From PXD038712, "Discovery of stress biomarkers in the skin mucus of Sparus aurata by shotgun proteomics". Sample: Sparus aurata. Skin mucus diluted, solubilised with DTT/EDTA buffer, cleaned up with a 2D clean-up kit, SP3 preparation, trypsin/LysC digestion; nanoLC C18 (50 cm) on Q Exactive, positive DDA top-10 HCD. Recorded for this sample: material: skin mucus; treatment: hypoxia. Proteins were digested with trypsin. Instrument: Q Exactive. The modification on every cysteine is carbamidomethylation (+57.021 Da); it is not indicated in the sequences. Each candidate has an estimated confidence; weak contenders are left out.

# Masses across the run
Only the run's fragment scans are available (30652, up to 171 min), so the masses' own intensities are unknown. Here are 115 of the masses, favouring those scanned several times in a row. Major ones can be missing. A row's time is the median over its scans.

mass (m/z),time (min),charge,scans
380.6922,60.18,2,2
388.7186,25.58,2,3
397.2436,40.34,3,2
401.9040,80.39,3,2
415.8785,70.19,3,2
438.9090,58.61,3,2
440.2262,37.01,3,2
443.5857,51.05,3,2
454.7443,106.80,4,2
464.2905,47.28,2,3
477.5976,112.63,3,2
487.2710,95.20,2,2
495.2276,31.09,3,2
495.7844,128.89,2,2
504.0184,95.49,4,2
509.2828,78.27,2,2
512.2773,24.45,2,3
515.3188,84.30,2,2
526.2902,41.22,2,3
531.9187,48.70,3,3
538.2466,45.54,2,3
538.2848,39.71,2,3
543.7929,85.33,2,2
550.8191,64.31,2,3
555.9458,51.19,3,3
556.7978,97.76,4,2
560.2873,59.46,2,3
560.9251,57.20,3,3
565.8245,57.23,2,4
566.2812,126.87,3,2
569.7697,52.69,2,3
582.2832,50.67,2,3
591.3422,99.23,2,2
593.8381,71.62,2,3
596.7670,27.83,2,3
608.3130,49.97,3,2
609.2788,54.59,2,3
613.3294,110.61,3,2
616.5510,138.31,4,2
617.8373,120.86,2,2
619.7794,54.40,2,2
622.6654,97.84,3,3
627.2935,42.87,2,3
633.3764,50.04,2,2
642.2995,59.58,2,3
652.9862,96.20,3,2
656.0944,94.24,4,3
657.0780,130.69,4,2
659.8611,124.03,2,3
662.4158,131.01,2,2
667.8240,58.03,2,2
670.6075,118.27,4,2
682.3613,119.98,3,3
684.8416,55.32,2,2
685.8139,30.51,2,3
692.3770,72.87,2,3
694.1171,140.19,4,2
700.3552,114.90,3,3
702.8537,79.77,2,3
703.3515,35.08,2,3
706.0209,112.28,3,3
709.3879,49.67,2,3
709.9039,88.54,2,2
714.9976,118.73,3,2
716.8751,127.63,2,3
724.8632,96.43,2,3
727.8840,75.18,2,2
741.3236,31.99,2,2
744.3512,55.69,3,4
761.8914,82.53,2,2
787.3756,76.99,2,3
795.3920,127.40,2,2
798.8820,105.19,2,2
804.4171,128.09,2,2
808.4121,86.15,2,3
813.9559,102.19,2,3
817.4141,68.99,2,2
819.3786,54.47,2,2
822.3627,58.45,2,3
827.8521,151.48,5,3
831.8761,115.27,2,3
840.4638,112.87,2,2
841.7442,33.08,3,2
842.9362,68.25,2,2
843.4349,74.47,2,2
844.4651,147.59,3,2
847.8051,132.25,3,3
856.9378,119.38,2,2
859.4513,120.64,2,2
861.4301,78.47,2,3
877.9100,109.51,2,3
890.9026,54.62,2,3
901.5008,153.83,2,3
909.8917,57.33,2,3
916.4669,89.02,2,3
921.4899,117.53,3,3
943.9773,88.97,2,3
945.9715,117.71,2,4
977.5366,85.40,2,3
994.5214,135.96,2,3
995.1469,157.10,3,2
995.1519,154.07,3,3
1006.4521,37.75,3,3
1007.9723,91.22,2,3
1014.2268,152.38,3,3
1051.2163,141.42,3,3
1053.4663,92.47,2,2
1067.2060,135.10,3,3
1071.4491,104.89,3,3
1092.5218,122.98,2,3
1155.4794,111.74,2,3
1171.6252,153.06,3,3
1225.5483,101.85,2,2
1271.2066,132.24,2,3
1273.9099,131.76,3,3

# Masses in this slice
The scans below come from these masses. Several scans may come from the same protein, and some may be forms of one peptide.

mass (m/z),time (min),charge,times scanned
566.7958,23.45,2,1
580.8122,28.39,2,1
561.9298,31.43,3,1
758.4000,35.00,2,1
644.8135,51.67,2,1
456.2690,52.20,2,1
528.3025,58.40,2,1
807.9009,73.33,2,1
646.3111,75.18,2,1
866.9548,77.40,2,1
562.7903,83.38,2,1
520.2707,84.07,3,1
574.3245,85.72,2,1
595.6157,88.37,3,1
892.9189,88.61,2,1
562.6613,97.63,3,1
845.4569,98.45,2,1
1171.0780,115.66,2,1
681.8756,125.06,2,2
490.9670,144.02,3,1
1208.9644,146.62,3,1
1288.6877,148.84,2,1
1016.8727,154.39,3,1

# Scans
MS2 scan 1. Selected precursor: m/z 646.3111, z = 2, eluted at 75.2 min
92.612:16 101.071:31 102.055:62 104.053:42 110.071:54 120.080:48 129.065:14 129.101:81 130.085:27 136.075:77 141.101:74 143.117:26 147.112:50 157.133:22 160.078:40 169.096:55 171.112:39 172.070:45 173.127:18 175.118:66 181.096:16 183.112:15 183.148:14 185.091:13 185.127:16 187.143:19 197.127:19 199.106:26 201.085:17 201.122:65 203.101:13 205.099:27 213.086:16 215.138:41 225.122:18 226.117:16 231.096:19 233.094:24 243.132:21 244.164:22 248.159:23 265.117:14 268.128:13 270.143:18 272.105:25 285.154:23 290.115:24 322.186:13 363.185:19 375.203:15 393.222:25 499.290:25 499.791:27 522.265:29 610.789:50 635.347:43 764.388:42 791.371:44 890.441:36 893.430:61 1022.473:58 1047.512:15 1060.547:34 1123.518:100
Peaks accounted for: 175.118 = y1, 322.186 = y2, 393.222 = y3, 522.265 = y4, 635.347 = y5, 764.388 = y6, 893.430 = y7, 1022.473 = y8, 1123.518 = y9, 610.789 = y10^2, 169.096 = b2, 270.143 = b3, 141.101 = a2, 102.055 = imm(E), 120.080 = imm(F)
Proposed peptides:
  APTEEELEAFR [firm]

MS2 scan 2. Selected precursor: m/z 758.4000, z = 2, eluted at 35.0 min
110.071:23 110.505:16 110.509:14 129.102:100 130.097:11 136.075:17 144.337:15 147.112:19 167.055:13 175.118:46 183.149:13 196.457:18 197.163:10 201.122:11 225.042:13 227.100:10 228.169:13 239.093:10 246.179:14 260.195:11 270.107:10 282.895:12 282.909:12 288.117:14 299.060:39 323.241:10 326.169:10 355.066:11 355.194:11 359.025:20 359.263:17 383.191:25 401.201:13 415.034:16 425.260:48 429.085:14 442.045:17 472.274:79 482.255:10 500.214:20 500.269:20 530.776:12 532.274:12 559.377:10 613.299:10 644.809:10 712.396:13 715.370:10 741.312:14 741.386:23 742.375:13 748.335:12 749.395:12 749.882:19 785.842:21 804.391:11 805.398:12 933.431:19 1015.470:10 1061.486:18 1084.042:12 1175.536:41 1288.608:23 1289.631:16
Peaks accounted for: 175.118 = y1, 425.260 = y3, 804.391 = y6, 933.431 = y7, 1061.486 = y8, 1175.536 = y9, 1288.608 = y10, 644.809 = y10^2, 228.169 = b2, 712.396 = b6, 323.241 = b3-18, 749.395 = precursor-18^2, 749.882 = precursor-17^2, 110.071 = imm(H), 136.075 = imm(Y)
Proposed peptides:
  KVINQETYDHIR [firm]

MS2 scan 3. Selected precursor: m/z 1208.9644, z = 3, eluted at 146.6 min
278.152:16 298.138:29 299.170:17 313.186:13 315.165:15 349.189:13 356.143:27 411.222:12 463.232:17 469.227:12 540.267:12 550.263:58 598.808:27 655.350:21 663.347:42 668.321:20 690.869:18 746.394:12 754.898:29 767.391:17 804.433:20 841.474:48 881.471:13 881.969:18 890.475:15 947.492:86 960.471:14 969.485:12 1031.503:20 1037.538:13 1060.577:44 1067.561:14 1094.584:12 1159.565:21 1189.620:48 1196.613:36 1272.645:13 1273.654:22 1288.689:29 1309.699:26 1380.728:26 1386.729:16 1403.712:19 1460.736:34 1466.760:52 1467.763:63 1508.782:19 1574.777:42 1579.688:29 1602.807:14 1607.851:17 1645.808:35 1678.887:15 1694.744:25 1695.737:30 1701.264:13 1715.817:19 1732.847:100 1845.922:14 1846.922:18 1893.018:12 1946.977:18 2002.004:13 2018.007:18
Peaks accounted for: 278.152 = y2, 349.189 = y3, 463.232 = y4, 550.263 = y5, 663.347 = y6, 890.475 = y8, 947.492 = y9, 1060.577 = y10, 1189.620 = y11, 1288.689 = y12, 1403.712 = y13, 1460.736 = y14, 1574.777 = y15, 1645.808 = y16, 1732.847 = y17, 1845.922 = y18, 1946.977 = y19, 2018.007 = y20, 315.165 = b3, 841.474 = b8, 1067.561 = b10, 1196.613 = b11, 598.808 = b11^2, 1309.699 = b12, 655.350 = b12^2, 1380.728 = b13, 690.869 = b13^2, 1508.782 = b14, 754.898 = b14^2, 1607.851 = b15, 804.433 = b15^2, 1678.887 = b16, 1893.018 = b18, 1715.817 = y17-17, 298.138 = b3-17, 881.471 = b17-18^2, 881.969 = b17-17^2, 299.170 = int. AQV, 313.186 = int. SKP, 356.143 = int. PEE, 469.227 = int. PEEI, 540.267 = int. PEEIA, 668.321 = int. PEEIAQ, 1846.922 = y18 M+1
Proposed peptides:
  NLSKPVTTPEEIAQVATISANGDVEIGNIISNAMK [firm]

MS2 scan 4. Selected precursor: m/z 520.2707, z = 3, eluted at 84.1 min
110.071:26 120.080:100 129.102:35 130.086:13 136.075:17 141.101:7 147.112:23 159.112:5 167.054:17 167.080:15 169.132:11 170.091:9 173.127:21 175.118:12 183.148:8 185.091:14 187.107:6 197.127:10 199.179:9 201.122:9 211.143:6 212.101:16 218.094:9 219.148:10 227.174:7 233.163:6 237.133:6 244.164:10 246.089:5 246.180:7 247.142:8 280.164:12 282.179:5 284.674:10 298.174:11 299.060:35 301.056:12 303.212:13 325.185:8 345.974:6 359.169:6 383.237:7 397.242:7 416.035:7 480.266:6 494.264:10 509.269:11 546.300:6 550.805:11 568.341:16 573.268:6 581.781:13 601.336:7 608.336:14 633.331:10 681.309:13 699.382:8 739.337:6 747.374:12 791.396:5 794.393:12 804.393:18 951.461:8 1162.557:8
Peaks accounted for: 147.112 = y1, 246.180 = y2, 383.237 = y3, 546.300 = y4, 633.331 = y5, 747.374 = y6, 804.393 = y7, 951.461 = y8, 1162.557 = y10, 581.781 = y10^2, 197.127 = b2, 397.242 = b4, 608.336 = b6, 129.102 = y1-18, 130.086 = y1-17, 573.268 = y10-17^2, 169.132 = a2, 280.164 = int. PSL-18, 298.174 = int. PSL, 325.185 = int. LPN, 359.169 = int. PNF, 509.269 = int. PSLPN, 110.071 = imm(H), 120.080 = imm(F), 136.075 = imm(Y)
Proposed peptides:
  VPSLPNFGNSYHVK [firm]

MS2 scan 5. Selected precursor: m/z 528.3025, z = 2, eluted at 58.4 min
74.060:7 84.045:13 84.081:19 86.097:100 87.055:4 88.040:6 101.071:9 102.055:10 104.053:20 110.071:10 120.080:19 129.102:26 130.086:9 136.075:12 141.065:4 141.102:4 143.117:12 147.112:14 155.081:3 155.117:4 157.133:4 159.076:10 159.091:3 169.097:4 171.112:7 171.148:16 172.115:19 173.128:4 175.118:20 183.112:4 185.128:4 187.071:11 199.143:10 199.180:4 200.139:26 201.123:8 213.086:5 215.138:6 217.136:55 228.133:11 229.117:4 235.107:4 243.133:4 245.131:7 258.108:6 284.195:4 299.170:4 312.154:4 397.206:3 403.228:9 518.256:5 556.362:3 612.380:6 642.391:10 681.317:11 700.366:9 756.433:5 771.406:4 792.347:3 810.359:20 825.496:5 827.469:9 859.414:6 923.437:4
Peaks accounted for: -
Proposed peptides: none found

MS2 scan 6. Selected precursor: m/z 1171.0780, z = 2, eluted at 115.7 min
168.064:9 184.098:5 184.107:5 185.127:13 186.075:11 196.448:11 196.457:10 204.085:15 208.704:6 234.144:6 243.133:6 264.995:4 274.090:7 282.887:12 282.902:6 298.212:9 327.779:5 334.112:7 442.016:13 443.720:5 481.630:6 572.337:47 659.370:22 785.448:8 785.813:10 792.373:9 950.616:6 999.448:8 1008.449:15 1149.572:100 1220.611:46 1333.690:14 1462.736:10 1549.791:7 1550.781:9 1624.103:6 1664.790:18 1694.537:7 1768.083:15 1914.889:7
Peaks accounted for: 234.144 = y2, 572.337 = y5, 659.370 = y6, 1149.572 = y10, 1220.611 = y11, 1333.690 = y12, 1462.736 = y13, 1664.790 = y15, 1914.889 = y17, 185.127 = b2, 298.212 = b3, 792.373 = b7, 1008.449 = b9, 243.133 = int. LE
Proposed peptides:
  AILESYDSELAPTEYSPQLSK [firm]

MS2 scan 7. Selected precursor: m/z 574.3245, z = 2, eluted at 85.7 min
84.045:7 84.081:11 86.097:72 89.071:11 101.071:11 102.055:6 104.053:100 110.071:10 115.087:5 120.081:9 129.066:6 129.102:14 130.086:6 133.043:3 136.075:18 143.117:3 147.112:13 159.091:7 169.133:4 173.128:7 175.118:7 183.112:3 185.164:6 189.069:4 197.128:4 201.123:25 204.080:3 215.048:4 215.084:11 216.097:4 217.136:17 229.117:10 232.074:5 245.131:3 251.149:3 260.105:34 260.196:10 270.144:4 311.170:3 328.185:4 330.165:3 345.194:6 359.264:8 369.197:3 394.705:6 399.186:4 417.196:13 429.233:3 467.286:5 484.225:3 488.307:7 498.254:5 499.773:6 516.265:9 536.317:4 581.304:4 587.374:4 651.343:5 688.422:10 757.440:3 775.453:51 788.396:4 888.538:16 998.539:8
Peaks accounted for: 147.112 = y1, 260.196 = y2, 359.264 = y3, 488.307 = y4, 587.374 = y5, 688.422 = y6, 775.453 = y7, 888.538 = y8, 129.066 = b2, 260.105 = b3, 129.102 = y1-18, 130.086 = y1-17, 757.440 = y7-18, 101.071 = a2, 173.128 = int. IS-28, 183.112 = int. IS-18, 189.069 = int. GM, 201.123 = int. IS, 217.136 = int. MI-28, 229.117 = int. VE, 245.131 = int. MI, 328.185 = int. VEV, 330.165 = int. TVE, 417.196 = int. STVE, 429.233 = int. TVEV, 84.045 = imm(E-18), 84.081 = imm(K-17), 86.097 = imm(L/I), 102.055 = imm(E), 104.053 = imm(M)
Proposed peptides:
  AGMISTVEVLK [firm]

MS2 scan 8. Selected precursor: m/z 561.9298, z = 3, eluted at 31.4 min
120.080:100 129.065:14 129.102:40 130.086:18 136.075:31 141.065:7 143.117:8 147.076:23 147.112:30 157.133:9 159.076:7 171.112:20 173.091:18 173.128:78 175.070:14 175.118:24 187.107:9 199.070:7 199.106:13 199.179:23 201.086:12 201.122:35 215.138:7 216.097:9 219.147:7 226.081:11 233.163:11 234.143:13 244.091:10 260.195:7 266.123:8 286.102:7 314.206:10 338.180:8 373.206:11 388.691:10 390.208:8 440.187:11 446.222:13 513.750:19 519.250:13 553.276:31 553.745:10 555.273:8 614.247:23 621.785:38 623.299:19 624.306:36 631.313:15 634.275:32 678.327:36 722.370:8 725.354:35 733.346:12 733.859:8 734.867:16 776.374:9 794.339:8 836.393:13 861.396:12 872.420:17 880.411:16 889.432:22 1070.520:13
Peaks accounted for: 175.118 = y1, 338.180 = y2, 624.306 = y5, 725.354 = y6, 872.420 = y7, 1070.520 = y9, 175.070 = b2, 614.247 = b6, 244.091 = b3-18, 794.339 = b8-18, 147.076 = a2, 440.187 = int. SSHQ, 120.080 = imm(F), 136.075 = imm(Y)
Proposed peptides:
  SSSSHQPTFTASQYR [firm]

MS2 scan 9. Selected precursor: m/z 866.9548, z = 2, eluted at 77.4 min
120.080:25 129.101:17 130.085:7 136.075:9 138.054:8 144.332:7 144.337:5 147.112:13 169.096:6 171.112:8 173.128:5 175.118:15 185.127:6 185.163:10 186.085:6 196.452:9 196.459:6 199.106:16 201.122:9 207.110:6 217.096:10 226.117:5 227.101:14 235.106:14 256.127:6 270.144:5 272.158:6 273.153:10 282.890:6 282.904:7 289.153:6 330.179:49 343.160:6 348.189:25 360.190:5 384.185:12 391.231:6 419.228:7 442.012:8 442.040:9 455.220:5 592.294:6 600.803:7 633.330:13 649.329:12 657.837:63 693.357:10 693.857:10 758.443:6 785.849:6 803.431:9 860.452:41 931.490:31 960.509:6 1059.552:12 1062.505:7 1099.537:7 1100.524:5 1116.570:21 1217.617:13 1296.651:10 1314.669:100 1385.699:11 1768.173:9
Peaks accounted for: 175.118 = y1, 633.330 = y5, 803.431 = y7, 860.452 = y8, 931.490 = y9, 1059.552 = y10, 1116.570 = y11, 1217.617 = y12, 1314.669 = y13, 657.837 = y13^2, 1385.699 = y14, 693.357 = y14^2, 235.106 = b2, 348.189 = b3, 419.228 = b4, 1099.537 = y11-17, 600.803 = y12-17^2, 1296.651 = y13-18, 649.329 = y13-17^2, 217.096 = b2-18, 330.179 = b3-18, 207.110 = a2, 391.231 = a4, 169.096 = int. AP, 171.112 = int. GL, 173.128 = int. SL-28, 185.127 = int. LA, 186.085 = int. GQ, 199.106 = int. PT, 201.122 = int. SL, 256.127 = int. PTG, 270.144 = int. APT, 272.158 = int. SLA, 384.185 = int. PTGQ, 455.220 = int. PTGQA, 120.080 = imm(F), 693.857 = y14^2 M+1
Proposed peptides:
  FSLAPTGQAGGLTTQQR [firm]

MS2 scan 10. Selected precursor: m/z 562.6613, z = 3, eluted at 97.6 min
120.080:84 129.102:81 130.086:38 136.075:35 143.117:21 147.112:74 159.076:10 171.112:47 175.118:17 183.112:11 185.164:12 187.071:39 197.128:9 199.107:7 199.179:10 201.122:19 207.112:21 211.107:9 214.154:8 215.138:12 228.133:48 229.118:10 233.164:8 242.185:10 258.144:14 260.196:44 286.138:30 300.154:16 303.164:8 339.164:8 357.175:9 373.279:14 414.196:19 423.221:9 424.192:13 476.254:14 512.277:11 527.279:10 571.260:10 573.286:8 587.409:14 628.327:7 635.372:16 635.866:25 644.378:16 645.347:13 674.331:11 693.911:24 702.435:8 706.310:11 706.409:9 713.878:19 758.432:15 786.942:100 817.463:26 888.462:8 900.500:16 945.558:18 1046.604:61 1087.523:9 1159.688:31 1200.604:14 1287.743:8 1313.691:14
Peaks accounted for: 147.112 = y1, 260.196 = y2, 373.279 = y3, 587.409 = y5, 702.435 = y6, 817.463 = y7, 945.558 = y8, 1046.604 = y9, 1159.688 = y10, 1287.743 = y11, 644.378 = y11^2, 693.911 = y12^2, 758.432 = y13^2, 786.942 = y14^2, 171.112 = b2, 300.154 = b3, 527.279 = b5, 1200.604 = b11, 1313.691 = b12, 129.102 = y1-18, 130.086 = y1-17, 242.185 = y2-18, 635.372 = y11-18^2, 635.866 = y11-17^2, 143.117 = a2, 159.076 = int. GE-28, 187.071 = int. GE, 197.128 = int. IT-18, 201.122 = int. EV-28, 211.107 = int. EV-18, 215.138 = int. IT, 228.133 = int. VQ, 229.118 = int. EV, 286.138 = int. GEV, 339.164 = int. EVQ-18, 357.175 = int. EVQ, 414.196 = int. GEVQ
Proposed peptides:
  IGEVQITKDDTLLLK [firm]

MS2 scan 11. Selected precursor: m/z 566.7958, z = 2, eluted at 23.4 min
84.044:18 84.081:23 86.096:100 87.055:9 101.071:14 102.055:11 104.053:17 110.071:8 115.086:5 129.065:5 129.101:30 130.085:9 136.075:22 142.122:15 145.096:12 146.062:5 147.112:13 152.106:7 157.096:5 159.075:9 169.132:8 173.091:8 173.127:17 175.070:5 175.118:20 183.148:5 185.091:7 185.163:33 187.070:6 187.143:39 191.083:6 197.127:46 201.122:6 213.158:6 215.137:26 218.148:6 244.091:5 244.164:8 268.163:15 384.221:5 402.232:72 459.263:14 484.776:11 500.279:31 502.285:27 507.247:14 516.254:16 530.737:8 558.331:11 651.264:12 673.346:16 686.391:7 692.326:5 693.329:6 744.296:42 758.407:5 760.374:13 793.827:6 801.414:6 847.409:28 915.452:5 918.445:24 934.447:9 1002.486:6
Peaks accounted for: 147.112 = y1, 218.148 = y2, 402.232 = y4, 673.346 = y7, 760.374 = y8, 847.409 = y9, 918.445 = y10, 215.137 = b2, 129.101 = y1-18, 130.085 = y1-17, 201.122 = y2-17, 384.221 = y4-18, 197.127 = b2-18, 268.163 = b3-18, 187.143 = a2, 145.096 = int. TA-28, 157.096 = int. GV, 159.075 = int. AS, 173.091 = int. TA, 175.070 = int. SS, 185.091 = int. PS, 84.081 = imm(K-17), 86.096 = imm(L/I)
Proposed peptides:
  LTASSGVDPSAK [firm]
Likely also present: MSNDQVANVR (2+, m/z 567.27): 175.118 = y1, 459.263 = y4, 558.331 = y5, 686.391 = y6, 801.414 = y7, 915.452 = y8, 1002.486 = y9

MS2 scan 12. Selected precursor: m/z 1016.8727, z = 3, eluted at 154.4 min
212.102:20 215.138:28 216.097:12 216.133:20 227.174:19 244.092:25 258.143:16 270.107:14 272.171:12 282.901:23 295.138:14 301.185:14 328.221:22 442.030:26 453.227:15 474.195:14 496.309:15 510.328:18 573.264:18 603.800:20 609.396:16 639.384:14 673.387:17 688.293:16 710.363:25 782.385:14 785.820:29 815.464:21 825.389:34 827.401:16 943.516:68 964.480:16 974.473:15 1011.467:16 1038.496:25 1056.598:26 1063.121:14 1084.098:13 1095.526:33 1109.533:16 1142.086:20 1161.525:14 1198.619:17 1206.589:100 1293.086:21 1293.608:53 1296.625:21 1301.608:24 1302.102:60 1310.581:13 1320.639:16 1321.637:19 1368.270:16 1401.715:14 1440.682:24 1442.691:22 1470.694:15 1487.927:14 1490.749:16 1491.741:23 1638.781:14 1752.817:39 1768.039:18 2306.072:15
Peaks accounted for: 453.227 = y3, 710.363 = y6, 825.389 = y7, 1038.496 = y9, 1109.533 = y10, 1206.589 = y11, 603.800 = y11^2, 1293.608 = y12, 1440.682 = y13, 1752.817 = y16, 215.138 = b2, 328.221 = b3, 510.328 = b5-18, 609.396 = b6-18, 258.143 = int. ASV
Proposed peptides:
  TILLSVISLLNEPNTFSPANVDASVMFR [good]

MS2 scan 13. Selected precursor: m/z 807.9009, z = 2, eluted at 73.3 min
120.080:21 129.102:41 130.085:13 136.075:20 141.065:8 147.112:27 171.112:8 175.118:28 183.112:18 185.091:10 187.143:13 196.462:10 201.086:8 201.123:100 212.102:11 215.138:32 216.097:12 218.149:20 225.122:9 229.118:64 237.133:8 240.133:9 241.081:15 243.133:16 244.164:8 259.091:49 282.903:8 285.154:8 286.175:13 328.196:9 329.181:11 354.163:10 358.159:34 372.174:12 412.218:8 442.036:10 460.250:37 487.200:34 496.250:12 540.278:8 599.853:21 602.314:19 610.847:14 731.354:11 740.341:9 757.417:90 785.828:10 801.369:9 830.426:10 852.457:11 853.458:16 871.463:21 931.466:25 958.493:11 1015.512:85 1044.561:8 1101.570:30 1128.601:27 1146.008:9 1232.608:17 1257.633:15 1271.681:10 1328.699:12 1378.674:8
Peaks accounted for: 147.112 = y1, 218.149 = y2, 460.250 = y4, 757.417 = y7, 871.463 = y8, 958.493 = y9, 1015.512 = y10, 1128.601 = y11, 1257.633 = y12, 229.118 = b2, 358.159 = b3, 487.200 = b4, 129.102 = y1-18, 130.085 = y1-17, 328.196 = y3-18, 329.181 = y3-17, 853.458 = y8-18, 201.123 = a2, 171.112 = int. LG, 185.091 = int. PS, 212.102 = int. NP, 215.138 = int. LE-28, 225.122 = int. LE-18, 241.081 = int. EE-18, 243.133 = int. LE, 259.091 = int. EE, 354.163 = int. LEE-18, 372.174 = int. LEE, 412.218 = int. NPSL, 540.278 = int. PSLNQ
Proposed peptides:
  DLEELGSNPSLNQAK [firm]

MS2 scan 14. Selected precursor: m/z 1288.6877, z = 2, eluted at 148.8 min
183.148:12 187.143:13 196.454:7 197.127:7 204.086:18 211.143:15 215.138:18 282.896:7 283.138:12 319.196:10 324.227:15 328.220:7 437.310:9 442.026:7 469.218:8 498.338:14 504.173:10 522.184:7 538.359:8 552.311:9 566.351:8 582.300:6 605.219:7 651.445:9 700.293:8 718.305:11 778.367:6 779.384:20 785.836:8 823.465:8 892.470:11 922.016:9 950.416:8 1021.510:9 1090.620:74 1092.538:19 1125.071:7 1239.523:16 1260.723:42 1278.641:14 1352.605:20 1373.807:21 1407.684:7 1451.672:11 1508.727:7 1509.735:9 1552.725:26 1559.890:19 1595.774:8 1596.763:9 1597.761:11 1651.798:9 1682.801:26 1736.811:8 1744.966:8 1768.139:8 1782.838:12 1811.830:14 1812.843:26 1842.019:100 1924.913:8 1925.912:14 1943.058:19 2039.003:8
Peaks accounted for: 779.384 = y7, 892.470 = y8, 1021.510 = y9, 1092.538 = y10, 1278.641 = y12, 1407.684 = y13, 1508.727 = y14, 1595.774 = y15, 1682.801 = y16, 1811.830 = y17, 1924.913 = y18, 215.138 = b2, 328.220 = b3, 538.359 = b5, 651.445 = b6, 197.127 = b2-18, 187.143 = a2, 324.227 = int. LLP, 437.310 = int. LLPL, 566.351 = int. PLLLE, 1509.735 = y14 M+1, 1812.843 = y17 M+1, 1925.912 = y18 M+1
Proposed peptides:
  TLLPLLLESSTESVAEISSTSLER with an M+1 precursor [firm]

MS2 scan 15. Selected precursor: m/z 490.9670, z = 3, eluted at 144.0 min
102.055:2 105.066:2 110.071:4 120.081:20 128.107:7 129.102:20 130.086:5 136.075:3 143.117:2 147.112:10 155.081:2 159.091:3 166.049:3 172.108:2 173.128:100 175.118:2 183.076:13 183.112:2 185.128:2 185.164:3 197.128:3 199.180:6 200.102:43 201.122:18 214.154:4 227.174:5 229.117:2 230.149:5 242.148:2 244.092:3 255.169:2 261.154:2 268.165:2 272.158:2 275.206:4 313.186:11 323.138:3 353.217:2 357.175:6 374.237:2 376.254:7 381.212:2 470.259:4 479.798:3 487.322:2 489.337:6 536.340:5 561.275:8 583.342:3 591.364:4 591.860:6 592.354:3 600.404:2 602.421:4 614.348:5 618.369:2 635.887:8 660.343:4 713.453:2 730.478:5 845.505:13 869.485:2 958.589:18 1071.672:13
Peaks accounted for: 147.112 = y1, 275.206 = y2, 376.254 = y3, 489.337 = y4, 602.421 = y5, 730.478 = y6, 845.505 = y7, 958.589 = y8, 479.798 = y8^2, 1071.672 = y9, 536.340 = y9^2, 635.887 = y11^2, 201.122 = b2, 272.158 = b3, 129.102 = y1-18, 130.086 = y1-17, 713.453 = y6-17, 591.364 = y10-18^2, 591.860 = y10-17^2, 183.112 = b2-18, 173.128 = a2, 172.108 = int. AQ-28, 185.128 = int. IA, 199.180 = int. IL-28, 200.102 = int. AQ, 214.154 = int. QI-28, 227.174 = int. IL, 229.117 = int. LD, 230.149 = int. TK, 242.148 = int. QI, 244.092 = int. DQ, 313.186 = int. IAQ, 357.175 = int. LDQ, 470.259 = int. QILD
Proposed peptides:
  SIAQILDQLLTKK [firm]

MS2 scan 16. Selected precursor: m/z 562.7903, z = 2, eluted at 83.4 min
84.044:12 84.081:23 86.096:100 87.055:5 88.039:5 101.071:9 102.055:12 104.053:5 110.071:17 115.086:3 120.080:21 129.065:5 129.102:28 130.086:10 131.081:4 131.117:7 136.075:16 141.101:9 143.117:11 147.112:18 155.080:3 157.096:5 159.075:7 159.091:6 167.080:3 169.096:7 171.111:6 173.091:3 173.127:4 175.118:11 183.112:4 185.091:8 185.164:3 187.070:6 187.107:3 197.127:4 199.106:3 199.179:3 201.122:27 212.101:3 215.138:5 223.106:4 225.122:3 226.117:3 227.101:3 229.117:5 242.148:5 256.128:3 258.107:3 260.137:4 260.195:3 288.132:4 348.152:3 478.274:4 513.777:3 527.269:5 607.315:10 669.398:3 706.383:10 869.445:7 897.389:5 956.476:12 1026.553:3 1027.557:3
Peaks accounted for: 175.118 = y1, 478.274 = y4, 607.315 = y5, 706.383 = y6, 869.445 = y7, 956.476 = y8, 527.269 = y9^2, 169.096 = b2, 256.128 = b3, 141.101 = a2, 348.152 = int. PSY, 84.044 = imm(E-18), 102.055 = imm(E), 120.080 = imm(F), 136.075 = imm(Y)
Proposed peptides:
  APSYVEVFGR [firm]

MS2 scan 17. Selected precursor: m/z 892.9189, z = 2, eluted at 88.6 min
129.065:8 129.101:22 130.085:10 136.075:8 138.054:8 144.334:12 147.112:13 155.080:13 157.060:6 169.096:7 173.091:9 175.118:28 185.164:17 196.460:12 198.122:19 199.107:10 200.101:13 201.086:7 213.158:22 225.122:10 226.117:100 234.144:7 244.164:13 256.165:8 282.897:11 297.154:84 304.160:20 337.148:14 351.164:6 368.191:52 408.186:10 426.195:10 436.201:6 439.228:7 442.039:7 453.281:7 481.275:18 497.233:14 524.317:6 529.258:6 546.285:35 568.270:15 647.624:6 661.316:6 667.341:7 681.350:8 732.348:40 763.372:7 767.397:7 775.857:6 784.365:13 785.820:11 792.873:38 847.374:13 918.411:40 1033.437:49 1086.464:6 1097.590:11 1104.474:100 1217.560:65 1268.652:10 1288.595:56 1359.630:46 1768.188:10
Peaks accounted for: 175.118 = y1, 304.160 = y2, 546.285 = y4, 661.316 = y5, 732.348 = y6, 847.374 = y7, 918.411 = y8, 1033.437 = y9, 1104.474 = y10, 1217.560 = y11, 1288.595 = y12, 1359.630 = y13, 792.873 = y15^2, 201.086 = b2, 426.195 = b4, 497.233 = b5, 568.270 = b6, 681.350 = b7, 529.258 = y4-17, 1086.464 = y10-18, 784.365 = y15-17^2, 408.186 = b4-18, 173.091 = a2, 198.122 = int. PQ-28, 200.101 = int. QA, 226.117 = int. PQ, 256.165 = int. AAL, 297.154 = int. PQA, 368.191 = int. PQAA, 481.275 = int. PQAAL
Proposed peptides:
  AEPQAALADADADLEER [firm]

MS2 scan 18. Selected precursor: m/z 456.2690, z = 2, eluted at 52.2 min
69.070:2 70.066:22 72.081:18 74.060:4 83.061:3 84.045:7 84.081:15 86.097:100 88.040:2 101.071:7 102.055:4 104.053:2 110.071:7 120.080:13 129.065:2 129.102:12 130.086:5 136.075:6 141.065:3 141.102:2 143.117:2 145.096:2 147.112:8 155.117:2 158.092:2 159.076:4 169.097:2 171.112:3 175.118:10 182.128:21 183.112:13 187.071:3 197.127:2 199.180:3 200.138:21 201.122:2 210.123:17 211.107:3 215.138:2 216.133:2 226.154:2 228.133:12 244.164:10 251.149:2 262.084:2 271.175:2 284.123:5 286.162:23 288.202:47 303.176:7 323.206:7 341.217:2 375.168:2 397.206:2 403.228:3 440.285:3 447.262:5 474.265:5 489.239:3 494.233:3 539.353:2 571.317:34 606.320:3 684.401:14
Peaks accounted for: 175.118 = y1, 288.202 = y2, 403.228 = y3, 474.265 = y4, 571.317 = y5, 286.162 = y5^2, 684.401 = y6, 228.133 = b2, 341.217 = b3, 158.092 = y1-17, 271.175 = y2-17, 210.123 = b2-18, 211.107 = b2-17, 323.206 = b3-18, 606.320 = b6-18, 101.071 = a1, 200.138 = a2, 447.262 = precursor-18^2, 141.102 = int. PA-28, 159.076 = int. AD-28, 169.097 = int. PA, 187.071 = int. AD, 284.123 = int. PAD, 397.206 = int. LPAD, 70.066 = imm(P), 72.081 = imm(V), 84.045 = imm(Q-17), 86.097 = imm(L/I), 88.040 = imm(D)
Proposed peptides:
  QVLPADLR [firm]

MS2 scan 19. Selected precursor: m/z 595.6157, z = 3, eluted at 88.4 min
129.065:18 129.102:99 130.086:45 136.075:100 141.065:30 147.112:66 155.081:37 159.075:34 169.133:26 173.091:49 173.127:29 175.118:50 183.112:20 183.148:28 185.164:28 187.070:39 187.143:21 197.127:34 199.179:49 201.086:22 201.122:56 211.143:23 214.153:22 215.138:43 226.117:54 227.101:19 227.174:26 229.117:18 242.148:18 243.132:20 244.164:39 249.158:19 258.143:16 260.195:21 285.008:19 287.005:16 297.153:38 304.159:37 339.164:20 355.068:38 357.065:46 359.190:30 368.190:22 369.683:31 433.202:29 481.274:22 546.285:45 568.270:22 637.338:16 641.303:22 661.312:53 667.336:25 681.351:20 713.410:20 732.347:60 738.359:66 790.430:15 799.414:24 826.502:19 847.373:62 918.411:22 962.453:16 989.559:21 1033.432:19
The same neutral mass as scan 17, at another charge and at about the same time. Shared peaks include that scan's y1, y2, y4, y5, y6, y7, y8 and y9.
Peaks accounted for: 175.118 = y1, 304.159 = y2, 433.202 = y3, 546.285 = y4, 661.312 = y5, 732.347 = y6, 847.373 = y7, 918.411 = y8, 1033.432 = y9, 201.086 = b2, 568.270 = b6, 681.351 = b7, 173.091 = a2, 297.153 = int. PQA, 368.190 = int. PQAA, 481.274 = int. PQAAL
Proposed peptides:
  AEPQAALADADADLEER [firm]

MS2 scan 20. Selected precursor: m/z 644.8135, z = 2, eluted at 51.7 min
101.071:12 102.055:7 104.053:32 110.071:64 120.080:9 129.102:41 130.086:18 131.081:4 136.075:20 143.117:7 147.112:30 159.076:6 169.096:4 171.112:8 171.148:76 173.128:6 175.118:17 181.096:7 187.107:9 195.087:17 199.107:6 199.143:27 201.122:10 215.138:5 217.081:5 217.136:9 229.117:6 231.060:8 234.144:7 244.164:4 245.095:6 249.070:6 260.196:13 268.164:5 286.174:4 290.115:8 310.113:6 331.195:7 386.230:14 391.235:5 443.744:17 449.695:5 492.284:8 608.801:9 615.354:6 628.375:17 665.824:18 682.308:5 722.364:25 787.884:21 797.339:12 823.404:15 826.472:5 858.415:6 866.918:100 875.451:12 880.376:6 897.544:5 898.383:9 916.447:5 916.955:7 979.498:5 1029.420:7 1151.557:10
Peaks accounted for: 147.112 = y1, 260.196 = y2, 391.235 = y3, 492.284 = y4, 979.498 = y9, 1151.557 = y11, 195.087 = b2, 310.113 = b3, 682.308 = b7, 797.339 = b8, 898.383 = b9, 449.695 = b9^2, 1029.420 = b10, 129.102 = y1-18, 130.086 = y1-17, 875.451 = y8-17, 880.376 = b9-18, 268.164 = int. ATL-18, 286.174 = int. ATL, 104.053 = imm(M), 110.071 = imm(H)
Proposed peptides:
  HGDSATLDTMLK [firm]

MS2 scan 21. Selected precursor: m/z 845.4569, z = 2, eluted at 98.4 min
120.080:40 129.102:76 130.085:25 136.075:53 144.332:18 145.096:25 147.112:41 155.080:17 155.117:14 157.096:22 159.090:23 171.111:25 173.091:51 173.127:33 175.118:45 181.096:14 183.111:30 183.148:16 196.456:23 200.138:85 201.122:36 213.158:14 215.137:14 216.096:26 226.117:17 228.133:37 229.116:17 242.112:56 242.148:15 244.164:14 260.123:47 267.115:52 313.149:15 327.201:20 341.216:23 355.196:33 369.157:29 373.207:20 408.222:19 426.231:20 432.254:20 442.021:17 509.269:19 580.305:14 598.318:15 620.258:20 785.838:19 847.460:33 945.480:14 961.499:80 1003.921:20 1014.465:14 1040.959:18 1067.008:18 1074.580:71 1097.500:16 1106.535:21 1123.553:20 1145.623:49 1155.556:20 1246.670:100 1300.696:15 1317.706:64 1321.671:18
Peaks accounted for: 175.118 = y1, 432.254 = y4, 847.460 = y8, 961.499 = y9, 1074.580 = y10, 1145.623 = y11, 1246.670 = y12, 1317.706 = y13, 173.091 = b2, 260.123 = b3, 373.207 = b4, 155.080 = b2-18, 242.112 = b3-18, 355.196 = b4-18, 426.231 = b5-18, 598.318 = b7-18, 145.096 = a2
Proposed peptides:
  TASIATALNTNLSSGIR [firm]

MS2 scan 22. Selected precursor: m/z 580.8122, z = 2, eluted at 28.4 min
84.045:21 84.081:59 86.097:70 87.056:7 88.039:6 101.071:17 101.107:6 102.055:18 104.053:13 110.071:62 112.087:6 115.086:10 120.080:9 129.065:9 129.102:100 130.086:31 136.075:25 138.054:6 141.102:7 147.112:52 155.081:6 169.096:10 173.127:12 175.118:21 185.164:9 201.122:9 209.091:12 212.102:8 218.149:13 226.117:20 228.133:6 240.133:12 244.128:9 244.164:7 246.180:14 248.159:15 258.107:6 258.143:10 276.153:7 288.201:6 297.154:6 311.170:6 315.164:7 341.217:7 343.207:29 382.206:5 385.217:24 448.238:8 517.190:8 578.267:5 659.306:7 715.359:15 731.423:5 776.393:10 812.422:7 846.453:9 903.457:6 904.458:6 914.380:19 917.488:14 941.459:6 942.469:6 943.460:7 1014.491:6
Peaks accounted for: 147.112 = y1, 248.159 = y2, 448.238 = y4, 731.423 = y7, 846.453 = y8, 917.488 = y9, 244.128 = b2, 315.164 = b3, 129.102 = y1-18, 130.086 = y1-17, 226.117 = b2-18, 297.154 = b3-18, 88.039 = a1, 258.107 = int. ADA, 84.045 = imm(E-18), 84.081 = imm(K-17), 86.097 = imm(L/I), 101.107 = imm(K), 102.055 = imm(E)
Proposed peptides:
  DKADALVAETK [firm]

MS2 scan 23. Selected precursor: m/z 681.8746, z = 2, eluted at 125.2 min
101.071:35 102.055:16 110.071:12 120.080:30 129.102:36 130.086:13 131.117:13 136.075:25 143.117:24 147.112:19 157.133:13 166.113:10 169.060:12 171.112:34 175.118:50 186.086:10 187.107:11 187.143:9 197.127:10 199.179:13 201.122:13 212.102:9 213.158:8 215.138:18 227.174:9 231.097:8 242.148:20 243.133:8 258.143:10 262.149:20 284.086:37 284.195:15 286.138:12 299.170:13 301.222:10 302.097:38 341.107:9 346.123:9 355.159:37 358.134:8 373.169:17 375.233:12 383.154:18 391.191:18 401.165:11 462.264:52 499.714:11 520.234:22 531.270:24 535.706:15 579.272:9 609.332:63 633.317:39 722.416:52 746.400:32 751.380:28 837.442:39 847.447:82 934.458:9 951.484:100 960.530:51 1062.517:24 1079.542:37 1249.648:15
Peaks accounted for: 175.118 = y1, 262.149 = y2, 375.233 = y3, 462.264 = y4, 609.332 = y5, 722.416 = y6, 837.442 = y7, 951.484 = y8, 1079.542 = y9, 1249.648 = y11, 171.112 = b2, 284.195 = b3, 934.458 = y8-17, 1062.517 = y9-17, 531.270 = y9-18^2, 143.117 = a2, 201.122 = int. SL, 242.148 = int. LQ, 299.170 = int. GLQ, 358.134 = int. QND, 101.071 = imm(Q), 120.080 = imm(F)
Proposed peptides:
  LGLQNDLFSLSR [firm]

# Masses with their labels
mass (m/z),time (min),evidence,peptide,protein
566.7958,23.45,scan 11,LTASSGVDPSAK,BIRC6
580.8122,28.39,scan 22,DKADALVAETK,PYD and CARD domain containing (A0A671Y314)
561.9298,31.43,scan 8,SSSSHQPTFTASQYR,UBR4
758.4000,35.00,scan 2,KVINQETYDHIR,PYD and CARD domain containing (A0A671Y314)
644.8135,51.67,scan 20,HGDSATLDTMLK,NPEPPS
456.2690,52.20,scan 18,QVLPADLR,NPEPPS
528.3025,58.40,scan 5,unknown,-
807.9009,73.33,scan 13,DLEELGSNPSLNQAK,BIRC6
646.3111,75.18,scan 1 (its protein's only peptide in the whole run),APTEEELEAFR,SLU7 (rests on one peptide)
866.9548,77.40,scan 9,FSLAPTGQAGGLTTQQR,BIRC6
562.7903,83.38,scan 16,APSYVEVFGR,UBR4
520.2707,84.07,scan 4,VPSLPNFGNSYHVK,Si:dkey-267n13.1 (A0A671UJQ7)
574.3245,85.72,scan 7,AGMISTVEVLK,NPEPPS
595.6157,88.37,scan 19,AEPQAALADADADLEER,CHMP2A
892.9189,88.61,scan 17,AEPQAALADADADLEER,CHMP2A
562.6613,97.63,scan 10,IGEVQITKDDTLLLK,HSPD1
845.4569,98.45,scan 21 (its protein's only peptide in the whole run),TASIATALNTNLSSGIR,MINK1 (rests on one peptide)
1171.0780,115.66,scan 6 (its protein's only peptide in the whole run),AILESYDSELAPTEYSPQLSK,MAD1L1 (rests on one peptide)
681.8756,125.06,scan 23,LGLQNDLFSLSR,NPEPPS
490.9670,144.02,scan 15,SIAQILDQLLTKK,PYD and CARD domain containing (A0A671Y314)
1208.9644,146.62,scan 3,NLSKPVTTPEEIAQVATISANGDVEIGNIISNAMK,HSPD1
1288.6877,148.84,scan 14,TLLPLLLESSTESVAEISSTSLER with an M+1 precursor,UBR4
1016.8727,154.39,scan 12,TILLSVISLLNEPNTFSPANVDASVMFR,ube2r2

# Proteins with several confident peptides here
- Scans 2, 15 and 22: 3 peptides of PYD and CARD domain containing (LOC115567534, A0A671Y314). These scans cover residues 76-86 and 130-153 of its 197 residues.
- Scans 3 and 10: 2 peptides of 60 kDa heat shock protein, mitochondrial (HSPD1, A0A671YK64). These scans cover residues 157-191 and 345-359 of its 579 residues.
- Scans 7, 18, 20 and 23: 4 peptides of Aminopeptidase (NPEPPS, A0A671TTU8). These scans cover residues 638-660, 759-766 and 776-787 of its 939 residues.
- Scans 8, 14 and 16: 3 peptides of Ubiquitin protein ligase E3 component n-recognin 4 (UBR4, A0A671TLH6). These scans cover residues 1283-1306, 2323-2332 and 3788-3802 of its 5093 residues.
- Scans 9, 11 and 13: 3 peptides of Dual E2 ubiquitin-conjugating enzyme/E3 ubiquitin-protein ligase BIRC6 (BIRC6, A0A671VE82). These scans cover residues 500-514, 3834-3850 and 4040-4051 of its 4967 residues.